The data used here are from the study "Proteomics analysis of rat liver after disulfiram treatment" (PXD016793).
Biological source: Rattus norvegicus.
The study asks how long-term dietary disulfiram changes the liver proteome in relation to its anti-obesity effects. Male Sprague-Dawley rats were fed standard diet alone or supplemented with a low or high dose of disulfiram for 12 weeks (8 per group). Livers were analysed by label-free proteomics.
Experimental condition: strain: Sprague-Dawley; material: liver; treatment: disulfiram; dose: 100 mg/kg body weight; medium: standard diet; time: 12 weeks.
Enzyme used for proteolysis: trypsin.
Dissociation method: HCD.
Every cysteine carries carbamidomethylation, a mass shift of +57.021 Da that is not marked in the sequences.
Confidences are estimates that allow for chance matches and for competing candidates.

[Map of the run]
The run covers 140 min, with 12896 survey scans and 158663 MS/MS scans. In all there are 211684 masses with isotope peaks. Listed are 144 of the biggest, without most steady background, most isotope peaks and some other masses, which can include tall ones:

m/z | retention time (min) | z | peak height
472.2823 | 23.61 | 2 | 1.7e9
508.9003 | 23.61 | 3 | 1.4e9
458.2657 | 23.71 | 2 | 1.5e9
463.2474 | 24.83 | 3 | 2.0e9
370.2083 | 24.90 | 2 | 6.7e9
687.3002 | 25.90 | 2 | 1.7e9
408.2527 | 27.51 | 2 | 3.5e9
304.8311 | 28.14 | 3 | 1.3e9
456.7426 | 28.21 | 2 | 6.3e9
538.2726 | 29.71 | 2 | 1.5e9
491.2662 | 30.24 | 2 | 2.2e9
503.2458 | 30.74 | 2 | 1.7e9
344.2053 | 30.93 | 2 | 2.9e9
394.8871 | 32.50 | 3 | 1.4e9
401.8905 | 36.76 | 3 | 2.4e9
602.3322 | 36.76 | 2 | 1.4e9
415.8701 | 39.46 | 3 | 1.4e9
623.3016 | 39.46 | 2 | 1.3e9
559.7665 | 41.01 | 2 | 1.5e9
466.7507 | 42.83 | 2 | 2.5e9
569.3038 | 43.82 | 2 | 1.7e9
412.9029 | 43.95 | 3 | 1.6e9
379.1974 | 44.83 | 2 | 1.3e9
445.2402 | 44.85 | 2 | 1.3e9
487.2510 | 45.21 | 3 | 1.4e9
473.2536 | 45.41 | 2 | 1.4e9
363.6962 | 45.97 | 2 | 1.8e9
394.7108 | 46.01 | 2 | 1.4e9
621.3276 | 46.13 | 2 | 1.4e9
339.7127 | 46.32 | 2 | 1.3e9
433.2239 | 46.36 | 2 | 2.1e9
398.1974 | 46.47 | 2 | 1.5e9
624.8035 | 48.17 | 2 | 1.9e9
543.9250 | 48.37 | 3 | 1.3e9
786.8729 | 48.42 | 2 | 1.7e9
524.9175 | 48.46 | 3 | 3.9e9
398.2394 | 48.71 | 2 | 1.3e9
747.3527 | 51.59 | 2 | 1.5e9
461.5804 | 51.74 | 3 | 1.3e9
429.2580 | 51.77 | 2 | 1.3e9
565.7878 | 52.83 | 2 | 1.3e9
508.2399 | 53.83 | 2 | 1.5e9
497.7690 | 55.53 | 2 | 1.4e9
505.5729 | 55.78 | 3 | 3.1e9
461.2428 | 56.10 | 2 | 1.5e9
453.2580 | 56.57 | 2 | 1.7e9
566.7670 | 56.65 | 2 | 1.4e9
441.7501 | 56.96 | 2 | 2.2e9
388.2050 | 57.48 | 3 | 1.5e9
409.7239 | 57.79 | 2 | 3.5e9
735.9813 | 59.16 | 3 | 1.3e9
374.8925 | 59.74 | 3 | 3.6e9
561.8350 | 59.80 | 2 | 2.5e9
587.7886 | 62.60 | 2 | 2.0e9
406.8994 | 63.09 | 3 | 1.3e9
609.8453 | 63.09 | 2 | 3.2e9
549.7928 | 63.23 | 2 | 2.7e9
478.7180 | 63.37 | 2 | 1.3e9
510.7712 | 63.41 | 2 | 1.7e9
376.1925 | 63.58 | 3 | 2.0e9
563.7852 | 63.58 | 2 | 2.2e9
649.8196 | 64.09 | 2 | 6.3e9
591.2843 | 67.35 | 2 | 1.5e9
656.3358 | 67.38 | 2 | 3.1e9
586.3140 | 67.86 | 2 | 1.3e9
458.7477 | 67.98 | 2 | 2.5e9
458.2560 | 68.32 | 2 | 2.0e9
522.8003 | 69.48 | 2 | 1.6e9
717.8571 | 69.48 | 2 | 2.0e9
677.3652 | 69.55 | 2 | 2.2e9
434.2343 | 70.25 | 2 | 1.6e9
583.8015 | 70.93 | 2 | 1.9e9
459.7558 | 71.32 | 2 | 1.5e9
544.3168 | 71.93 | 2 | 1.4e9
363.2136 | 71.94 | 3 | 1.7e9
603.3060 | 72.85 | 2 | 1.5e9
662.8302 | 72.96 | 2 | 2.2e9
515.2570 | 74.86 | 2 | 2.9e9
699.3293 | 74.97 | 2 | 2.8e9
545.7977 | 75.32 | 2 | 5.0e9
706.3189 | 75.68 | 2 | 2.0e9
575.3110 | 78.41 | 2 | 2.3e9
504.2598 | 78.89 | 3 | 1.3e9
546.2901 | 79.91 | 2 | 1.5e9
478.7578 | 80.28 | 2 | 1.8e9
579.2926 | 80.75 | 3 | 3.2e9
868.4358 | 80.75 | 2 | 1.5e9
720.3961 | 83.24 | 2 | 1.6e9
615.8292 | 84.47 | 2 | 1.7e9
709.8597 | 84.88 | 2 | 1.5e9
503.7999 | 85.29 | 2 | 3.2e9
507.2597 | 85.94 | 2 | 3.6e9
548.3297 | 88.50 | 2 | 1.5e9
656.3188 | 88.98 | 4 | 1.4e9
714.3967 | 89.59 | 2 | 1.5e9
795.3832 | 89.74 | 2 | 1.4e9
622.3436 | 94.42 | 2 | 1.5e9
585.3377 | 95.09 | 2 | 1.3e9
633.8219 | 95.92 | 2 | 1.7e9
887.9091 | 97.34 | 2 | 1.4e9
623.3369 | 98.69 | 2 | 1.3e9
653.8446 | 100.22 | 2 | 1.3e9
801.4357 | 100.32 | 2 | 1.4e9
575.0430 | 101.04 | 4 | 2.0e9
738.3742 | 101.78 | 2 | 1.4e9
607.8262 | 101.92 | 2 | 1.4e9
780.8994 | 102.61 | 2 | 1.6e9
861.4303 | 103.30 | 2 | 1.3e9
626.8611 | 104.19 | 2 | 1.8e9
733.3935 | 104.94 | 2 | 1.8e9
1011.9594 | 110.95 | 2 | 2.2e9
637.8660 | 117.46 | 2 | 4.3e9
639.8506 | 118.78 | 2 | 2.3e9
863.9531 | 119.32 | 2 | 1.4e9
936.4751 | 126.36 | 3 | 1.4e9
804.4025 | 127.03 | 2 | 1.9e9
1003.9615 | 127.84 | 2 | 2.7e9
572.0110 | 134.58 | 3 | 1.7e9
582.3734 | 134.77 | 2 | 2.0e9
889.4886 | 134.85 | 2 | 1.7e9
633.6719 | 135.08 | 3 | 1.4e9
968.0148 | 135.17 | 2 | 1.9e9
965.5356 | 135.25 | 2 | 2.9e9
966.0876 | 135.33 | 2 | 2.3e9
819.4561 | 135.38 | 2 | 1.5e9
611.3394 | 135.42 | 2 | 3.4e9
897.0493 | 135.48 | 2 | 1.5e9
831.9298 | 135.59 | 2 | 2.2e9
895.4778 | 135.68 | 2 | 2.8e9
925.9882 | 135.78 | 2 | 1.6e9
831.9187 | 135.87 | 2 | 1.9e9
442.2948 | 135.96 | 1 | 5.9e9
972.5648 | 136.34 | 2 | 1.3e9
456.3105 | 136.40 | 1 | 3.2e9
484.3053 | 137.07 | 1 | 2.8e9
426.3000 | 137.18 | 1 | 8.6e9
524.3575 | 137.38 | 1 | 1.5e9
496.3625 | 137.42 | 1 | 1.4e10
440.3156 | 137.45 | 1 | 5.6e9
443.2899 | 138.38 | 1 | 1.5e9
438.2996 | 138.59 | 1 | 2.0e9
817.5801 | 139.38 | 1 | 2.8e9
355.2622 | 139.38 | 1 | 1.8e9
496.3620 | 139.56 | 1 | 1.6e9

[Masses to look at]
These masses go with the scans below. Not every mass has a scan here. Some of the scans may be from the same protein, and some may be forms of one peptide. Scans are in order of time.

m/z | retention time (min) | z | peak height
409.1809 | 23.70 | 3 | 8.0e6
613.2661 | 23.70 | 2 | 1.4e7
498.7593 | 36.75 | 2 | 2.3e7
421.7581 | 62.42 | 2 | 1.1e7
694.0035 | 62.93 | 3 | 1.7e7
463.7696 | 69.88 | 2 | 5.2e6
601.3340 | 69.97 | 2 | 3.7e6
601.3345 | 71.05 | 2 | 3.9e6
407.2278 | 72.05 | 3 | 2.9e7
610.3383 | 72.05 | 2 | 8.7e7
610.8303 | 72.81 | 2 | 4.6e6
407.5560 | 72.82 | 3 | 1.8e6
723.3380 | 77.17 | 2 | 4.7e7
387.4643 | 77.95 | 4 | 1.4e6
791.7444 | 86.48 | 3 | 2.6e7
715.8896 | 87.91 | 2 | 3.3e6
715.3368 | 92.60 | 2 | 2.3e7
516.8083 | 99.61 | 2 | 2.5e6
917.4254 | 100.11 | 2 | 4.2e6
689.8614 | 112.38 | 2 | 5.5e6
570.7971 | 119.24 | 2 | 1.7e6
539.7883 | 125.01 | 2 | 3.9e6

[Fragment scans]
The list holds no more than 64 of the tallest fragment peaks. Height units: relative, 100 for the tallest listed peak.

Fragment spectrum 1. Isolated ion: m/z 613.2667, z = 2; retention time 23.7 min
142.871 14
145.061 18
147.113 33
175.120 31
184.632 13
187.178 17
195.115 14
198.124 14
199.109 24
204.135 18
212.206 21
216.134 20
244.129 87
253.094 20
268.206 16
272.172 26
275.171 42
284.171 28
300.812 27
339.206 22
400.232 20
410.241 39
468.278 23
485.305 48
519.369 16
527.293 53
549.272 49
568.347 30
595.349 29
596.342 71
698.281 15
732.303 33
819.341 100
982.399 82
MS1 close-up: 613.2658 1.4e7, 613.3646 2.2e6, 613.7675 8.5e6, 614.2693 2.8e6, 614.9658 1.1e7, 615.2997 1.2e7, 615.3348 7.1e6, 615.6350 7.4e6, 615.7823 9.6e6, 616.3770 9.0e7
Peak annotations: y(7) (819.341) | b(3) (244.129) | y(8) (982.399) | y(6) (732.303) | y(1) (147.113) | y(2) (284.171) | a(3) (216.134) | b(2) (145.061)
Candidate: SGVYSSNSCHK
Conf.: 0.99
Competing matches: none
Protein: Pro-cathepsin H (Ctsh, P00786)

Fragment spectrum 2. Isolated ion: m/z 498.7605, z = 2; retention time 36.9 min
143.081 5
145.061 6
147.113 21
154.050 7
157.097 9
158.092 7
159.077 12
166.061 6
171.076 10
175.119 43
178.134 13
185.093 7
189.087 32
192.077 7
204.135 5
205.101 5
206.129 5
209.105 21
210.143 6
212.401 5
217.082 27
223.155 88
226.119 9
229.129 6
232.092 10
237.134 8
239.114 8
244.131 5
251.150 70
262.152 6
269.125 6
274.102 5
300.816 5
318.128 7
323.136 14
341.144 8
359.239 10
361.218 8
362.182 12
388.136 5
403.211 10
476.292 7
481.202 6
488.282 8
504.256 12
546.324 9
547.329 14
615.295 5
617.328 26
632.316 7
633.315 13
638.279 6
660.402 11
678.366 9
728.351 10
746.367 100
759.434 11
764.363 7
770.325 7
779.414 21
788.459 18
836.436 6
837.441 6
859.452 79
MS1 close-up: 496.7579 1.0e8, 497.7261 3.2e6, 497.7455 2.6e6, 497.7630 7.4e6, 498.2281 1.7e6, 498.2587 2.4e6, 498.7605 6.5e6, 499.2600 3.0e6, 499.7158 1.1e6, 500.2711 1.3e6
Peak annotations: y(6) (746.367) | a(2) (223.155) | y(7) (859.452) | b(2) (251.150) | y(1) (175.119) | y(5) (617.328) | b(3)-18 (362.182) | y(6)-18 (728.351) | y(3) (359.239) | y(4) (488.282) | y(1)-17 (158.092) | y(2)-17 (229.129) | b(5) (638.279) | int(EEE) (388.136)
Candidate: HLEEEIAR
Conf.: 0.99
Competing matches: none
Protein: Mitofusin-1 (Mfn1, Q8R4Z9)

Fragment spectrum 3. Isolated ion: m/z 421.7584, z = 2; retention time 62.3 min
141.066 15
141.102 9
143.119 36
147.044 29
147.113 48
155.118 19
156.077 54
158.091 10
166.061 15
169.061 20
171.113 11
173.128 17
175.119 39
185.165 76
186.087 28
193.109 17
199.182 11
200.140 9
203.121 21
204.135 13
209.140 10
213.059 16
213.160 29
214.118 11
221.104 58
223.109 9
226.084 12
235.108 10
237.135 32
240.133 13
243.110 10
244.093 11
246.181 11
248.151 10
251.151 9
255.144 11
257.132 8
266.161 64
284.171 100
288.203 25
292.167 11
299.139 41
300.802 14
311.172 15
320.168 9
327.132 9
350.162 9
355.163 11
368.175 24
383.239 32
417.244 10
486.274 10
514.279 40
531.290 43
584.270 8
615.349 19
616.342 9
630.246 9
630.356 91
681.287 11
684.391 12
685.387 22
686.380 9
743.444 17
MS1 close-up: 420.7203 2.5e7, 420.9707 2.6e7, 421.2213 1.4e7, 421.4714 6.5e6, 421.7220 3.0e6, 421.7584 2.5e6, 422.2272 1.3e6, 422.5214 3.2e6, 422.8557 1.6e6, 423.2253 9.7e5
Peak annotations: y(5) (630.356) | a(2) (185.165) | y(4) (531.290) | y(1) (175.119) | b(2) (213.160) | y(2) (288.203) | y(6) (743.444) | y(3) (417.244) | y(1)-17 (158.091)
Candidate: VLVNELR
Conf.: 0.99
Competing matches: none
Protein: N-acetylglutamate synthase (Nags, D4A904)
Another precursor seems to contribute: YYKENLGQGIMVHK (4+, m/z 420.72): y(1) (147.113) | y(2) (284.171) | b(2) (327.132) | y(3) (383.239) | y(4) (514.279) | b(4) (584.270) | y(6) (684.391)

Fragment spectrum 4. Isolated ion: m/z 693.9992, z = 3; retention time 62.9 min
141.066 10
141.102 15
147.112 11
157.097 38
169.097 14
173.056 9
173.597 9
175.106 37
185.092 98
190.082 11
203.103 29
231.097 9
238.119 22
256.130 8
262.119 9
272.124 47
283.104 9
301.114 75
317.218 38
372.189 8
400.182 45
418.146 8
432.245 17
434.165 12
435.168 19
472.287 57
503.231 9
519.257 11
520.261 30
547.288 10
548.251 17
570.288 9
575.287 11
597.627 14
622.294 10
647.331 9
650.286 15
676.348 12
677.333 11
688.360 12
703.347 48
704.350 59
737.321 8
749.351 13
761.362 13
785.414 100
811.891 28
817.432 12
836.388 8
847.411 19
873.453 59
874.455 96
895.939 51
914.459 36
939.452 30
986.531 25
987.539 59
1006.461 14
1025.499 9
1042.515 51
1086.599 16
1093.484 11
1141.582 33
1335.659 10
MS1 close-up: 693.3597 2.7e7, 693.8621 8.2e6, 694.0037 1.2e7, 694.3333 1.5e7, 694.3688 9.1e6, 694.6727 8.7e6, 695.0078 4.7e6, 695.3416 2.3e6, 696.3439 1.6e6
Peak annotations: y(7) (785.414) | b(2)-18 (185.092) | y(4) (472.287) | y(9) (1042.515) | y(17)(2+) (895.939) | b(3)-18 (272.124) | a(2) (175.106) | y(8) (914.459) | y(10) (1141.582) | y(18)(2+) (939.452) | b(2) (203.103) | y(15)(2+) (811.891) | int(SPA-18) (238.119) | y(16)(2+) (847.411) | int(PA-28) (141.102) | int(PA) (169.097) | y(17)(3+) (597.627) | y(14)(2+) (761.362) | y(6) (688.360) | y(12) (1335.659) | y(9)-17 (1025.499) | int(SPA) (256.130)
Candidate: TTSPATDAGHVQEPSEPSLR
Conf.: 0.90
Competing matches: none
Protein: Aminoacyl tRNA synthase complex-interacting multifunctional protein 2 (Aimp2, Q32PX2)
Another precursor seems to contribute: DGQVIGIGAGQQSR (2+, m/z 693.36): b(2) (173.056) | b(3) (301.114) | b(4) (400.182) | b(6) (570.288) | y(5) (575.287) | y(7) (703.347) | y(9) (873.453) | y(10) (986.531)

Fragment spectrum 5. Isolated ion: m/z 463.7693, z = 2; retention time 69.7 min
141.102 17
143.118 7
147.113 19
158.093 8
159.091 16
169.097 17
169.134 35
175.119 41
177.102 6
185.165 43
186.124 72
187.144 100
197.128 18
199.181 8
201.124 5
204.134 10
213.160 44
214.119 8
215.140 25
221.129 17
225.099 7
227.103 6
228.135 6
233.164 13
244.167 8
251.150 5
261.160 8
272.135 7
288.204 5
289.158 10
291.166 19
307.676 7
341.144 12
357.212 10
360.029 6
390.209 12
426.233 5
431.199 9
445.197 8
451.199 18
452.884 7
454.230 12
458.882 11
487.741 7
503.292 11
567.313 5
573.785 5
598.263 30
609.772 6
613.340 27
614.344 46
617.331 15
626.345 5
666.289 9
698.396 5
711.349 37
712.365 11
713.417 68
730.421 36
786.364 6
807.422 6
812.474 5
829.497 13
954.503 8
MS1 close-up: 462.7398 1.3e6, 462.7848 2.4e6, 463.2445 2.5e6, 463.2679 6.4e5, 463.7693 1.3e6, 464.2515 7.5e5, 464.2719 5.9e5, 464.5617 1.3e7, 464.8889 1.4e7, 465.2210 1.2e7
Peak annotations: a(2) (186.124) | y(6) (713.417) | y(1) (147.113) | y(6)(2+) (357.212) | b(2) (214.119) | y(4)(2+) (244.167)
Candidate: NVPENLLK
Conf.: 0.90
Competing matches: none
Protein: Aminoacyl tRNA synthase complex-interacting multifunctional protein 2 (Aimp2, Q32PX2)
Another precursor seems to contribute: TLIFCSGK (2+, m/z 463.24): y(2) (204.134) | b(2) (215.140) | y(3) (291.166) | y(4) (451.199) | y(5) (598.263) | y(6) (711.349)

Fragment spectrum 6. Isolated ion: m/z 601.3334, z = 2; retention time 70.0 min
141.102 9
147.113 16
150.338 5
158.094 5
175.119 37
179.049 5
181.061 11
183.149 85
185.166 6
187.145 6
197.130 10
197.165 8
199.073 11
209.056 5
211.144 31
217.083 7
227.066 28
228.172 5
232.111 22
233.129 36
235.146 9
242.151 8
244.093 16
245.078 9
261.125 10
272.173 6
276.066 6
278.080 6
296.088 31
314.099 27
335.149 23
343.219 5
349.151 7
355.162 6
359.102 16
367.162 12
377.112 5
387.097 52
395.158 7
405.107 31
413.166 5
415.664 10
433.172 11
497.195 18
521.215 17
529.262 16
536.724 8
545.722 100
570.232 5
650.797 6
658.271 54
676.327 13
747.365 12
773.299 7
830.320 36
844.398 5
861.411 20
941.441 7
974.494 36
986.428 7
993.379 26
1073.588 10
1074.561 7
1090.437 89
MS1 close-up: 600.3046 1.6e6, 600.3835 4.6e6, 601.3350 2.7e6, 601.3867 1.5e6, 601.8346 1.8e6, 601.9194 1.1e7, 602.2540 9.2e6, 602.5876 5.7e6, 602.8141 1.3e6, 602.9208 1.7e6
Peak annotations: y(9) (974.494) | b(2)-17 (211.144) | y(8) (861.411) | y(1) (147.113) | y(5) (529.262) | y(6) (676.327) | y(7) (747.365) | b(2) (228.172)
Candidate: KVINAFDD(-h2o)GLK
Conf.: 0.20
Competing matches: KVINAFD(-h2o)DGLK, 0.20; anything else, 0.60
The peaks do not settle the modification site.
Protein: Zero beta-globin (Q63011), if the peptide is right

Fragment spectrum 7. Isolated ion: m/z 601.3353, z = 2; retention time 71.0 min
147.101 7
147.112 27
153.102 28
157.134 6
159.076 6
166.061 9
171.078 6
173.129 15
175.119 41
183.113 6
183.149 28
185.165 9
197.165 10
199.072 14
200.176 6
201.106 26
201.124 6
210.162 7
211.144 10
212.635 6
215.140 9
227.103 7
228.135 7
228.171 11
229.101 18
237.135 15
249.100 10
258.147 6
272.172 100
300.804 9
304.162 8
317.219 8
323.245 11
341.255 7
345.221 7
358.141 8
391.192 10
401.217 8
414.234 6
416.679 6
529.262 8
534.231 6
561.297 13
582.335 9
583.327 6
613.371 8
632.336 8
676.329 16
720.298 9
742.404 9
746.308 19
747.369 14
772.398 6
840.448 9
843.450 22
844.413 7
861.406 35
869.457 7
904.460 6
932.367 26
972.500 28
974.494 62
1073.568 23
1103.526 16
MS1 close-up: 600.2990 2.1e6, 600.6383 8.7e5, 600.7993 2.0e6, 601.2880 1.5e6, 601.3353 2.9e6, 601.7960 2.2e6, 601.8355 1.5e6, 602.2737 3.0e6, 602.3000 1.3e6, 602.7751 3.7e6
Peak annotations: y(9) (974.494) | y(8) (861.406) | y(1) (147.112) | y(10) (1073.568) | y(6) (676.329) | y(7) (747.369) | b(2) (228.171) | b(3)-18 (323.245) | b(2)-17 (211.144) | y(5) (529.262) | y(3) (317.219) | b(3) (341.255) | b(2)-18 (210.162) | a(2) (200.176) | y(4) (414.234)
Candidate: KVINAFDD(-h2o)GLK
Conf.: 0.75
Competing matches: KVINAFD(-h2o)DGLK, 0.15
The peaks do not settle the modification site.
Protein: Zero beta-globin (Q63011)

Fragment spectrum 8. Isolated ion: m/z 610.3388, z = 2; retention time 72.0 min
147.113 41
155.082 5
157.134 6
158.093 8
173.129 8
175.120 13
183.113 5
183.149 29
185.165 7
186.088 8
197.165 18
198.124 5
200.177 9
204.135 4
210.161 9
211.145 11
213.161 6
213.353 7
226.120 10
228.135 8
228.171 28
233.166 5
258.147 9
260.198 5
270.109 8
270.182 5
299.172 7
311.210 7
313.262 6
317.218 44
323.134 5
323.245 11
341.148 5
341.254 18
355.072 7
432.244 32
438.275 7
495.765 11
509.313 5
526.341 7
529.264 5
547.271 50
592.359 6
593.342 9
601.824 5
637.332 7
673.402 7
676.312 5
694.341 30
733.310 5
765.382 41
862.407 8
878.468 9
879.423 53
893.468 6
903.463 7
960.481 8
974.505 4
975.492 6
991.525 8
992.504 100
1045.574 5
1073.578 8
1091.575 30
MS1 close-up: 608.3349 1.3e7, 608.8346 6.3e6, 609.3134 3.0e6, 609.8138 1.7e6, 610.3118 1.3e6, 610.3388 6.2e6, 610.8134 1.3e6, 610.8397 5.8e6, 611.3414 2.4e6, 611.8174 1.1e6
Peak annotations: y(9) (992.504) | y(8) (879.423) | y(5) (547.271) | y(3) (317.218) | y(7) (765.382) | y(1) (147.113) | y(4) (432.244) | y(10) (1091.575) | y(6) (694.341) | b(2) (228.171) | b(3) (341.254) | b(2)-17 (211.145) | b(3)-18 (323.245) | b(2)-18 (210.161) | a(2) (200.177) | y(8)-17 (862.407) | b(9) (960.481) | b(10) (1073.578) | int(NA) (186.088) | int(IN) (228.135) | int(NA-28) (158.093) | b(6) (673.402) | b(4)-17 (438.275) | b(8) (903.463) | b(5) (526.341) | int(VI-28) (185.165) | int(INA) (299.172) | a(3) (313.262) | int(VI) (213.161) | y(9)-17 (975.492) | prec-17(2+) (601.824) | a(10) (1045.574) | y(2) (260.198) | y(5)-18 (529.264) | b(5)-17 (509.313) | y(9)-18 (974.505)
Candidate: KVINAFDDGLK
Conf.: 0.99
Competing matches: none
Protein: Zero beta-globin (Q63011)

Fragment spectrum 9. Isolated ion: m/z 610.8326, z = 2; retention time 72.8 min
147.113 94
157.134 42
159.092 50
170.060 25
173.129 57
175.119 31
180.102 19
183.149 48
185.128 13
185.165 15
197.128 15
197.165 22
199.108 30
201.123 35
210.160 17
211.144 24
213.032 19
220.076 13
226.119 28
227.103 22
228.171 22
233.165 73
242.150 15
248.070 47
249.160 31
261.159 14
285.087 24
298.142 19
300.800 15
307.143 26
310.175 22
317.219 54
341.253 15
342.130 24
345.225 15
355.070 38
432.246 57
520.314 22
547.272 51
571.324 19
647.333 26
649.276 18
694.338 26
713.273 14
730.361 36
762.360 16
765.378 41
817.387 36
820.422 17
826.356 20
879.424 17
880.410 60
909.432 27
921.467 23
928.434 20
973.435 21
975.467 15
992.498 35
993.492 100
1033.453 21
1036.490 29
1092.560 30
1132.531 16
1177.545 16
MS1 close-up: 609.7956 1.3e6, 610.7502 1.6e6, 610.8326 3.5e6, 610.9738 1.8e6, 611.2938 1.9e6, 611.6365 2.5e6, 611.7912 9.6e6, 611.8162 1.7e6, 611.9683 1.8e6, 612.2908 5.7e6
Compared with scan 8, the neutral mass is about 0.99 Da heavier. Shared peaks include scan 8's b(2), b(3), y(1), y(3), y(4), y(5), y(6) and y(7). Moved by the same mass: that scan's y(8) to 880.410, y(9) to 993.492, y(10) to 1092.560.
Peak annotations: y(9) (993.492) | y(1) (147.113) | y(8) (880.410) | y(4) (432.246) | y(3) (317.219) | y(5) (547.272) | y(7) (765.378) | y(10) (1092.560) | y(6) (694.338) | b(2)-17 (211.144) | b(2) (228.171) | b(2)-18 (210.160) | y(9)-18 (975.467) | b(3) (341.253)
Candidate: KVIN(deam)AFDDGLK
Conf.: 0.99
Competing matches: none
Protein: Zero beta-globin (Q63011)

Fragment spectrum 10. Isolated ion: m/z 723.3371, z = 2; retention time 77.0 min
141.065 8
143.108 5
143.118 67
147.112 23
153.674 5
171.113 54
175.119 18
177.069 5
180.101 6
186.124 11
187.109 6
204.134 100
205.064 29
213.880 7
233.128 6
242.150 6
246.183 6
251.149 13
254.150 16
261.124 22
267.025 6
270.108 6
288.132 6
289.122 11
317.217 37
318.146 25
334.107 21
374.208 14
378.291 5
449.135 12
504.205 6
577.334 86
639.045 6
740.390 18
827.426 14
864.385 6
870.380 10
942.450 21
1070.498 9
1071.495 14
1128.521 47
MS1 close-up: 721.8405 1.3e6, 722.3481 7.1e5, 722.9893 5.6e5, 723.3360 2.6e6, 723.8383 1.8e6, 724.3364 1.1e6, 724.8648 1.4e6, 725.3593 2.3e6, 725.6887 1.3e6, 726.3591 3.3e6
Peak annotations: y(2) (204.134) | y(5) (577.334) | a(2) (143.118) | b(2) (171.113) | y(10) (1128.521) | y(3) (317.217) | int(M(ox)G) (205.064) | b(3) (318.146) | y(1) (147.112) | int(IM(ox)) (261.124) | y(8) (942.450) | int(M(ox)GE) (334.107) | y(6) (740.390) | b(3)-64 (254.150) | y(7) (827.426) | int(PYI) (374.208) | y(9) (1071.495) | int(M(ox)GED) (449.135) | y(2)-18 (186.124) | b(5) (504.205) | y(2)-17 (187.109) | int(M(ox)G-28) (177.069)
Candidate: GIM(ox)GEDSYPYIGK
Conf.: 0.99
Competing matches: none
Protein: Pro-cathepsin H (Ctsh, P00786)

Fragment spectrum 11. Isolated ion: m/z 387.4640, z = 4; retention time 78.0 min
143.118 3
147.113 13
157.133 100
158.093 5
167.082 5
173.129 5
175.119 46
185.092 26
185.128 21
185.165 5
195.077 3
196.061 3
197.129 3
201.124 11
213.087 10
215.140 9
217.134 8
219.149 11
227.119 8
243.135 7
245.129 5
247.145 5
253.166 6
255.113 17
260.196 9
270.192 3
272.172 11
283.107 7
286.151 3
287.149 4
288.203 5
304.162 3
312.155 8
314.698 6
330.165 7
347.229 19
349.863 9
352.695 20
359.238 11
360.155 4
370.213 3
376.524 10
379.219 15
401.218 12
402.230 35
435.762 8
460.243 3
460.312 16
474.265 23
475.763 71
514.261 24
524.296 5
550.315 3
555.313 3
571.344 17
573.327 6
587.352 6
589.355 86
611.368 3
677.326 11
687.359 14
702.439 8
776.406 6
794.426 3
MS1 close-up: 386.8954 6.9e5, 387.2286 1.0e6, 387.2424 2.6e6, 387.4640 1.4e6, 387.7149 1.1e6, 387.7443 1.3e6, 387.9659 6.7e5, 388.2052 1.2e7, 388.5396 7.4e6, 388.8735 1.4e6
Peak annotations: y(1) (175.119) | b(4) (514.261) | y(6)(2+) (379.219) | b(5) (677.326) | y(2) (272.172) | y(7)(2+) (435.762) | b(5)-18(2+) (330.165) | b(2)-17 (253.166) | y(5)(2+) (314.698) | y(1)-17 (158.093) | b(2) (270.192) | y(6)-18(2+) (370.213) | y(5)-17 (611.368)
Candidate: LREDYLESLRPR
Conf.: 0.99
Competing matches: none
Protein: N-acetylglutamate synthase (Nags, D4A904)
Another precursor seems to contribute: TKETLLDAIR (3+, m/z 387.23): y(2) (288.203) | y(3) (359.238) | b(4) (460.243) | y(4) (474.265) | b(5) (573.327) | y(5) (587.352)

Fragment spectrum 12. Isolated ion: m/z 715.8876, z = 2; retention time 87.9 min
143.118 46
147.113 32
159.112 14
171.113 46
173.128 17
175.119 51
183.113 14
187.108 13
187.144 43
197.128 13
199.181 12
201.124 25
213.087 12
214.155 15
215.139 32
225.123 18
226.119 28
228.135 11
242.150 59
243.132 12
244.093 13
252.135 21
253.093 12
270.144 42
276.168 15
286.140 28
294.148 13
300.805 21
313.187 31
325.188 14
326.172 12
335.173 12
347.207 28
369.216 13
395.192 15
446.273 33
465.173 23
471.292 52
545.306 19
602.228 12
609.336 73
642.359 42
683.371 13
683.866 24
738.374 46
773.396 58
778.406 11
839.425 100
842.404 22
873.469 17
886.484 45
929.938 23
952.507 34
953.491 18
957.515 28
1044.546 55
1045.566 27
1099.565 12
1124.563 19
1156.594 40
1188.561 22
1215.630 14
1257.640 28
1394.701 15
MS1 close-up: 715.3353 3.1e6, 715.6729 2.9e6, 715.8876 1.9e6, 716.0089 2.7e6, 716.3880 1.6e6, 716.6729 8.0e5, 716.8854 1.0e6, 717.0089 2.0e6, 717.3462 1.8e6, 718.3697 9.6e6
Peak annotations: y(7) (773.396) | y(10) (1044.546) | y(4) (471.292) | y(8) (886.484) | b(3)-18 (270.144) | y(6) (642.359) | y(1) (147.113) | y(9) (957.515) | b(2) (201.124) | a(2) (173.128) | int(PQV) (325.188) | b(2)-18 (183.113) | b(4)-18 (369.216)
Candidate: LSSVSAIMGNPQVK
Conf.: 0.99
Competing matches: none
Protein: Zero beta-globin (Q63011)

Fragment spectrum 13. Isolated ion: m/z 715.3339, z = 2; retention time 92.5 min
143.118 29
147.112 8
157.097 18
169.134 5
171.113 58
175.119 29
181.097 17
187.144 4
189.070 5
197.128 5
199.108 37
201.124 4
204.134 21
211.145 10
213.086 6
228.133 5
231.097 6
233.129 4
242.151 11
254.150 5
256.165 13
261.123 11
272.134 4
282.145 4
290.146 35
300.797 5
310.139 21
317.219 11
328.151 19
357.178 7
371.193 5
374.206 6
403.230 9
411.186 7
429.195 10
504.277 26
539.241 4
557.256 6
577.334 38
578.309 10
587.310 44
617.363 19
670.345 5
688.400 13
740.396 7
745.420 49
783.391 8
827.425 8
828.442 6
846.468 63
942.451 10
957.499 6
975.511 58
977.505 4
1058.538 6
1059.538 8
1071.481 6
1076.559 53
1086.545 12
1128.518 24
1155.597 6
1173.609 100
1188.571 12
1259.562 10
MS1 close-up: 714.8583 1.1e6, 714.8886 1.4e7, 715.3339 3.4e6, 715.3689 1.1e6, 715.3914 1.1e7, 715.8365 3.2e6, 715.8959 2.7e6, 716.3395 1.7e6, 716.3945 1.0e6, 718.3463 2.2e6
Relative to scan 10, this peptide measures about 16.01 Da lighter. Shared peaks include that scan's y(2), y(3), y(5), y(6), y(7), y(8), y(9) and y(10).
Peak annotations: b(2) (171.113) | y(5) (577.334) | a(2) (143.118) | y(10) (1128.518) | y(2) (204.134) | y(3) (317.219) | y(8) (942.451) | y(11) (1259.562) | y(1) (147.112) | y(7) (827.425) | y(6) (740.396) | y(9) (1071.481) | int(PYI) (374.206)
Candidate: GIMGEDSYPYIGK
Conf.: 0.90
Competing matches: none
Protein: Pro-cathepsin H (Ctsh, P00786)
Another precursor seems to contribute: LQEYITSFATEK (2+, m/z 715.37): b(2) (242.151) | b(3) (371.193) | y(7) (783.391) | y(9) (1059.538) | y(10) (1188.571)

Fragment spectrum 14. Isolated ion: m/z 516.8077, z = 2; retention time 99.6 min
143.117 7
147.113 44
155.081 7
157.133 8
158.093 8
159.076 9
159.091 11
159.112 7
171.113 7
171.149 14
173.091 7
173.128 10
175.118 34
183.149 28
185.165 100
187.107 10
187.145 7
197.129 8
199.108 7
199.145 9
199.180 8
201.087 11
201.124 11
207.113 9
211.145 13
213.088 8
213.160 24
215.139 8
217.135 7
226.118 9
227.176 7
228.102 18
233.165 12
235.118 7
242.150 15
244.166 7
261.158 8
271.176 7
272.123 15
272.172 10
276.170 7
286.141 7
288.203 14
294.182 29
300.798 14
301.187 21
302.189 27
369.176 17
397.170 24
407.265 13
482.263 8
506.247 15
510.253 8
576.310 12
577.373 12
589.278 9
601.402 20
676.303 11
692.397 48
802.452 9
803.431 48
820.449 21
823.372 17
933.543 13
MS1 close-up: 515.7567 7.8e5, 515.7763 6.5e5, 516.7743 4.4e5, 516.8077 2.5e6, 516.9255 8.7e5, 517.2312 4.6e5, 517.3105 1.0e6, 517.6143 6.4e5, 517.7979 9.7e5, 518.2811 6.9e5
Peak annotations: a(2) (185.165) | y(7)-17 (803.431) | y(6) (692.397) | y(1) (147.113) | y(2) (294.182) | b(2) (213.160) | y(7) (820.449) | y(3) (407.265) | y(8) (933.543) | y(5) (577.373) | int(N(deam)GL) (286.141) | y(2)-18 (276.170)
Candidate: VLQN(deam)GLLFK
Conf.: 0.50
Competing matches: VIQN(deam)GILFK, 0.50
The I/L forms fit the peaks equally well.
Protein: Glycerol-3-phosphate dehydrogenase [NAD(+)] (Gpd1l, D3ZAP9)

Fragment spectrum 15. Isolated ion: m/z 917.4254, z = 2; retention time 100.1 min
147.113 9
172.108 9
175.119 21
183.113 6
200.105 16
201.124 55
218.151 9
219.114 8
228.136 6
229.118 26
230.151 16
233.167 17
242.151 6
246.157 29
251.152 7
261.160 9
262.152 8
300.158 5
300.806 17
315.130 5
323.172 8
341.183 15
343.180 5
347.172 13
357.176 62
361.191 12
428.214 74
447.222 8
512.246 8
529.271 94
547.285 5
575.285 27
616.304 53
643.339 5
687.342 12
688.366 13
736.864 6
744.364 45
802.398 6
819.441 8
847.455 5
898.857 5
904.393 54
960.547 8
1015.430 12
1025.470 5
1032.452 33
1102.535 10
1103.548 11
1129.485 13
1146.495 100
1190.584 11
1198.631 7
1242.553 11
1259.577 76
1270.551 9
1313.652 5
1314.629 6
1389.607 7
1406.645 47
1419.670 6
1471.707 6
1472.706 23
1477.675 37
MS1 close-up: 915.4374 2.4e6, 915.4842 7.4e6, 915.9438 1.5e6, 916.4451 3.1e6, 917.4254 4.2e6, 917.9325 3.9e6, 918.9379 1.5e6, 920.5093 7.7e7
Peak annotations: y(11) (1146.495) | y(5) (529.271) | y(12) (1259.577) | b(4) (428.214) | b(3) (357.176) | a(2) (201.124) | y(9) (904.393) | y(6) (616.304) | y(13) (1406.645) | y(8) (744.364) | y(14) (1477.675) | y(10) (1032.452) | y(2) (246.157) | b(5) (575.285) | b(2) (229.118) | y(1) (175.119) | int(FL-28) (233.167) | int(QA) (200.105) | b(6) (688.366) | int(QAF) (347.172) | y(7) (687.342) | y(10)-17 (1015.430) | y(12)-17 (1242.553) | int(QA-28) (172.108) | int(FL) (261.160) | int(AF) (219.114) | y(5)-17 (512.246) | int(IQ) (242.151) | int(LN) (228.136) | a(5) (547.285)
Candidate: DIQAFLNQCGASPGEAR
Conf.: 0.90
Competing matches: none
Protein: N-acetylglutamate synthase (Nags, D4A904)

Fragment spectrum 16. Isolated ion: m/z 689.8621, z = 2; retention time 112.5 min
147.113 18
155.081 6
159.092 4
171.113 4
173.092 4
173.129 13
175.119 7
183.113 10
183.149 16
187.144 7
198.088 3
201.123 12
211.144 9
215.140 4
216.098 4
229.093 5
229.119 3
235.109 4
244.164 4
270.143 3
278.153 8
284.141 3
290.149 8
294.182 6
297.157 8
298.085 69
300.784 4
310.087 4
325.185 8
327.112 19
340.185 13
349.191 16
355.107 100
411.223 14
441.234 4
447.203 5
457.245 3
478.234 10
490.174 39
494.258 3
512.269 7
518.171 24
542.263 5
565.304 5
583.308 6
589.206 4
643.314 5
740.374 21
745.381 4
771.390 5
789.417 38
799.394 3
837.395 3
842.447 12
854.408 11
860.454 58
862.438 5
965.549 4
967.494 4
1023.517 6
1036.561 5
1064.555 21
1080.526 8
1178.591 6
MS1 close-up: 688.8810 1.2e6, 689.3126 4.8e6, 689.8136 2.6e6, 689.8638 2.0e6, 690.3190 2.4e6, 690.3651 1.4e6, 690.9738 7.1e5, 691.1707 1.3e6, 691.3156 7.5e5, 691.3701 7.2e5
Peak annotations: y(8) (1064.555) | y(5) (740.374) | y(1) (147.113) | a(2) (173.129) | b(2) (201.123) | y(6) (854.408) | b(2)-18 (183.113) | b(3)-18 (297.157) | y(9) (1178.591) | y(2) (294.182) | y(4) (643.314) | immonium W (159.092) | y(7) (967.494) | y(3) (457.245) | y(6)-17 (837.395)
Candidate: VTNPINPWYFK
Conf.: 0.99
Competing matches: none
Protein: N-acetylglutamate synthase (Nags, D4A904)

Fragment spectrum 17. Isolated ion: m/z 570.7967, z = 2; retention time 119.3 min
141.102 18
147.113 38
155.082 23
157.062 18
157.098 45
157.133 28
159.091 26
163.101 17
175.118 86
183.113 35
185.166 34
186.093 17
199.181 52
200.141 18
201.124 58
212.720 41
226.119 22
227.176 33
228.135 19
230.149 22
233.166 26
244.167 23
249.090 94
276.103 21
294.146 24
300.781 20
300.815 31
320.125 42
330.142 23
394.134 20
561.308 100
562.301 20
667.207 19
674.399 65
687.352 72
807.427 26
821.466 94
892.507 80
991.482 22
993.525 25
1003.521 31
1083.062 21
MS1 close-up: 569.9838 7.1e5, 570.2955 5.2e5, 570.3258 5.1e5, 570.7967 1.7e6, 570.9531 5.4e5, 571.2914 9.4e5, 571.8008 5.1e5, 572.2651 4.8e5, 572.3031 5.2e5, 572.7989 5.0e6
Peak annotations: y(4) (561.308) | b(2) (249.090) | y(6) (821.466) | y(1) (175.118) | y(7) (892.507) | y(5) (674.399) | b(3) (320.125) | immonium W (159.091)
Candidate: M(ox)TAFISWLR
Conf.: 0.99
Competing matches: none
Protein: SEC24 homolog A, COPII coat complex component (Sec24a, D3ZZA8)

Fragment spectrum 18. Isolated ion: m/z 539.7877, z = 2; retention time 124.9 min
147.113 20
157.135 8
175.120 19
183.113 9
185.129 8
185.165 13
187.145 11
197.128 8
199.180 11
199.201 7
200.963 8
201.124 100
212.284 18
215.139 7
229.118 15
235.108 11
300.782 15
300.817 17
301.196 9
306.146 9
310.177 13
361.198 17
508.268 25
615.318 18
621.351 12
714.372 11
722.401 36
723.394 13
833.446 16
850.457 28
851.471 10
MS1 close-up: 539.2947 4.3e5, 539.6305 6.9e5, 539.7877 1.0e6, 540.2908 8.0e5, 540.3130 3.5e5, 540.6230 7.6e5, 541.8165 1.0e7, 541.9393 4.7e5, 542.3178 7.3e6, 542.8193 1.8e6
Peak annotations: a(2) (201.124) | y(5) (722.401) | y(6) (850.457) | y(3) (508.268) | y(1) (175.120) | y(2) (361.198) | b(2) (229.118) | y(4) (621.351) | int(TL-28) (187.145) | int(TL-18) (197.128) | int(TL) (215.139)
Candidate: DLQTLFWR
Conf.: 0.99
Competing matches: none
Protein: N-acetylglutamate synthase (Nags, D4A904)

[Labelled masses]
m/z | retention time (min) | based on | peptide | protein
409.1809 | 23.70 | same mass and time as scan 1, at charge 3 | SGVYSSNSCHK | Ctsh
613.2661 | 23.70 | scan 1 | SGVYSSNSCHK | Ctsh
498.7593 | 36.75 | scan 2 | HLEEEIAR | Mfn1
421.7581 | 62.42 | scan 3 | VLVNELR | Nags
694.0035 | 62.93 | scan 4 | TTSPATDAGHVQEPSEPSLR | Aimp2
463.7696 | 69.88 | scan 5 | NVPENLLK | Aimp2
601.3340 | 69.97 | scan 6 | KVINAFDD(-h2o)GLK (only a guess) | Zero beta-globin (Q63011), if the peptide is right
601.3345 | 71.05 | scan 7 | KVINAFDD(-h2o)GLK (site uncertain) | Zero beta-globin (Q63011)
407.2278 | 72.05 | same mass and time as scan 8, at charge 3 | KVINAFDDGLK | Zero beta-globin (Q63011)
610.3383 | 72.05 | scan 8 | KVINAFDDGLK | Zero beta-globin (Q63011)
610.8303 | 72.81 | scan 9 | KVIN(deam)AFDDGLK | Zero beta-globin (Q63011)
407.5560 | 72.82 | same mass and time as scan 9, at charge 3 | KVIN(deam)AFDDGLK | Zero beta-globin (Q63011)
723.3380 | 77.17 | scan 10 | GIM(ox)GEDSYPYIGK | Ctsh
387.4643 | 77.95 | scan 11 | LREDYLESLRPR | Nags
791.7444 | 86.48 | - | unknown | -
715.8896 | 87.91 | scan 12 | LSSVSAIMGNPQVK | Zero beta-globin (Q63011)
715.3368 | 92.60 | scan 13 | GIMGEDSYPYIGK | Ctsh
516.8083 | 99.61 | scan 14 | VLQN(deam)GLLFK (I or L uncertain) | Gpd1l
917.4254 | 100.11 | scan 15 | DIQAFLNQCGASPGEAR | Nags
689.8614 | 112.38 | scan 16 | VTNPINPWYFK | Nags
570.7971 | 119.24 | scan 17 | M(ox)TAFISWLR | Sec24a
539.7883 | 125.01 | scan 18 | DLQTLFWR | Nags

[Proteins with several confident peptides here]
- Scans 1, 10 and 13: 2 peptides of Pro-cathepsin H (Ctsh, P00786). These scans cover residues 196-208 and 262-272 of its 333 residues.
- Scans 3, 11, 15, 16 and 18: 5 peptides of N-acetylglutamate synthase (Nags, D4A904). These scans cover residues 155-171, 252-258, 453-464, 517-524 and 527-537 of its 584 residues.
- Scans 4 and 5: 2 peptides of Aminoacyl tRNA synthase complex-interacting multifunctional protein 2 (Aimp2, Q32PX2). These scans cover residues 34-53 and 160-167 of its 320 residues.
- Scans 7, 8, 9 and 12: 2 peptides of Zero beta-globin (Q63011). These scans cover residues 48-61 and 66-76 of its 146 residues. Scan 6 may belong here too.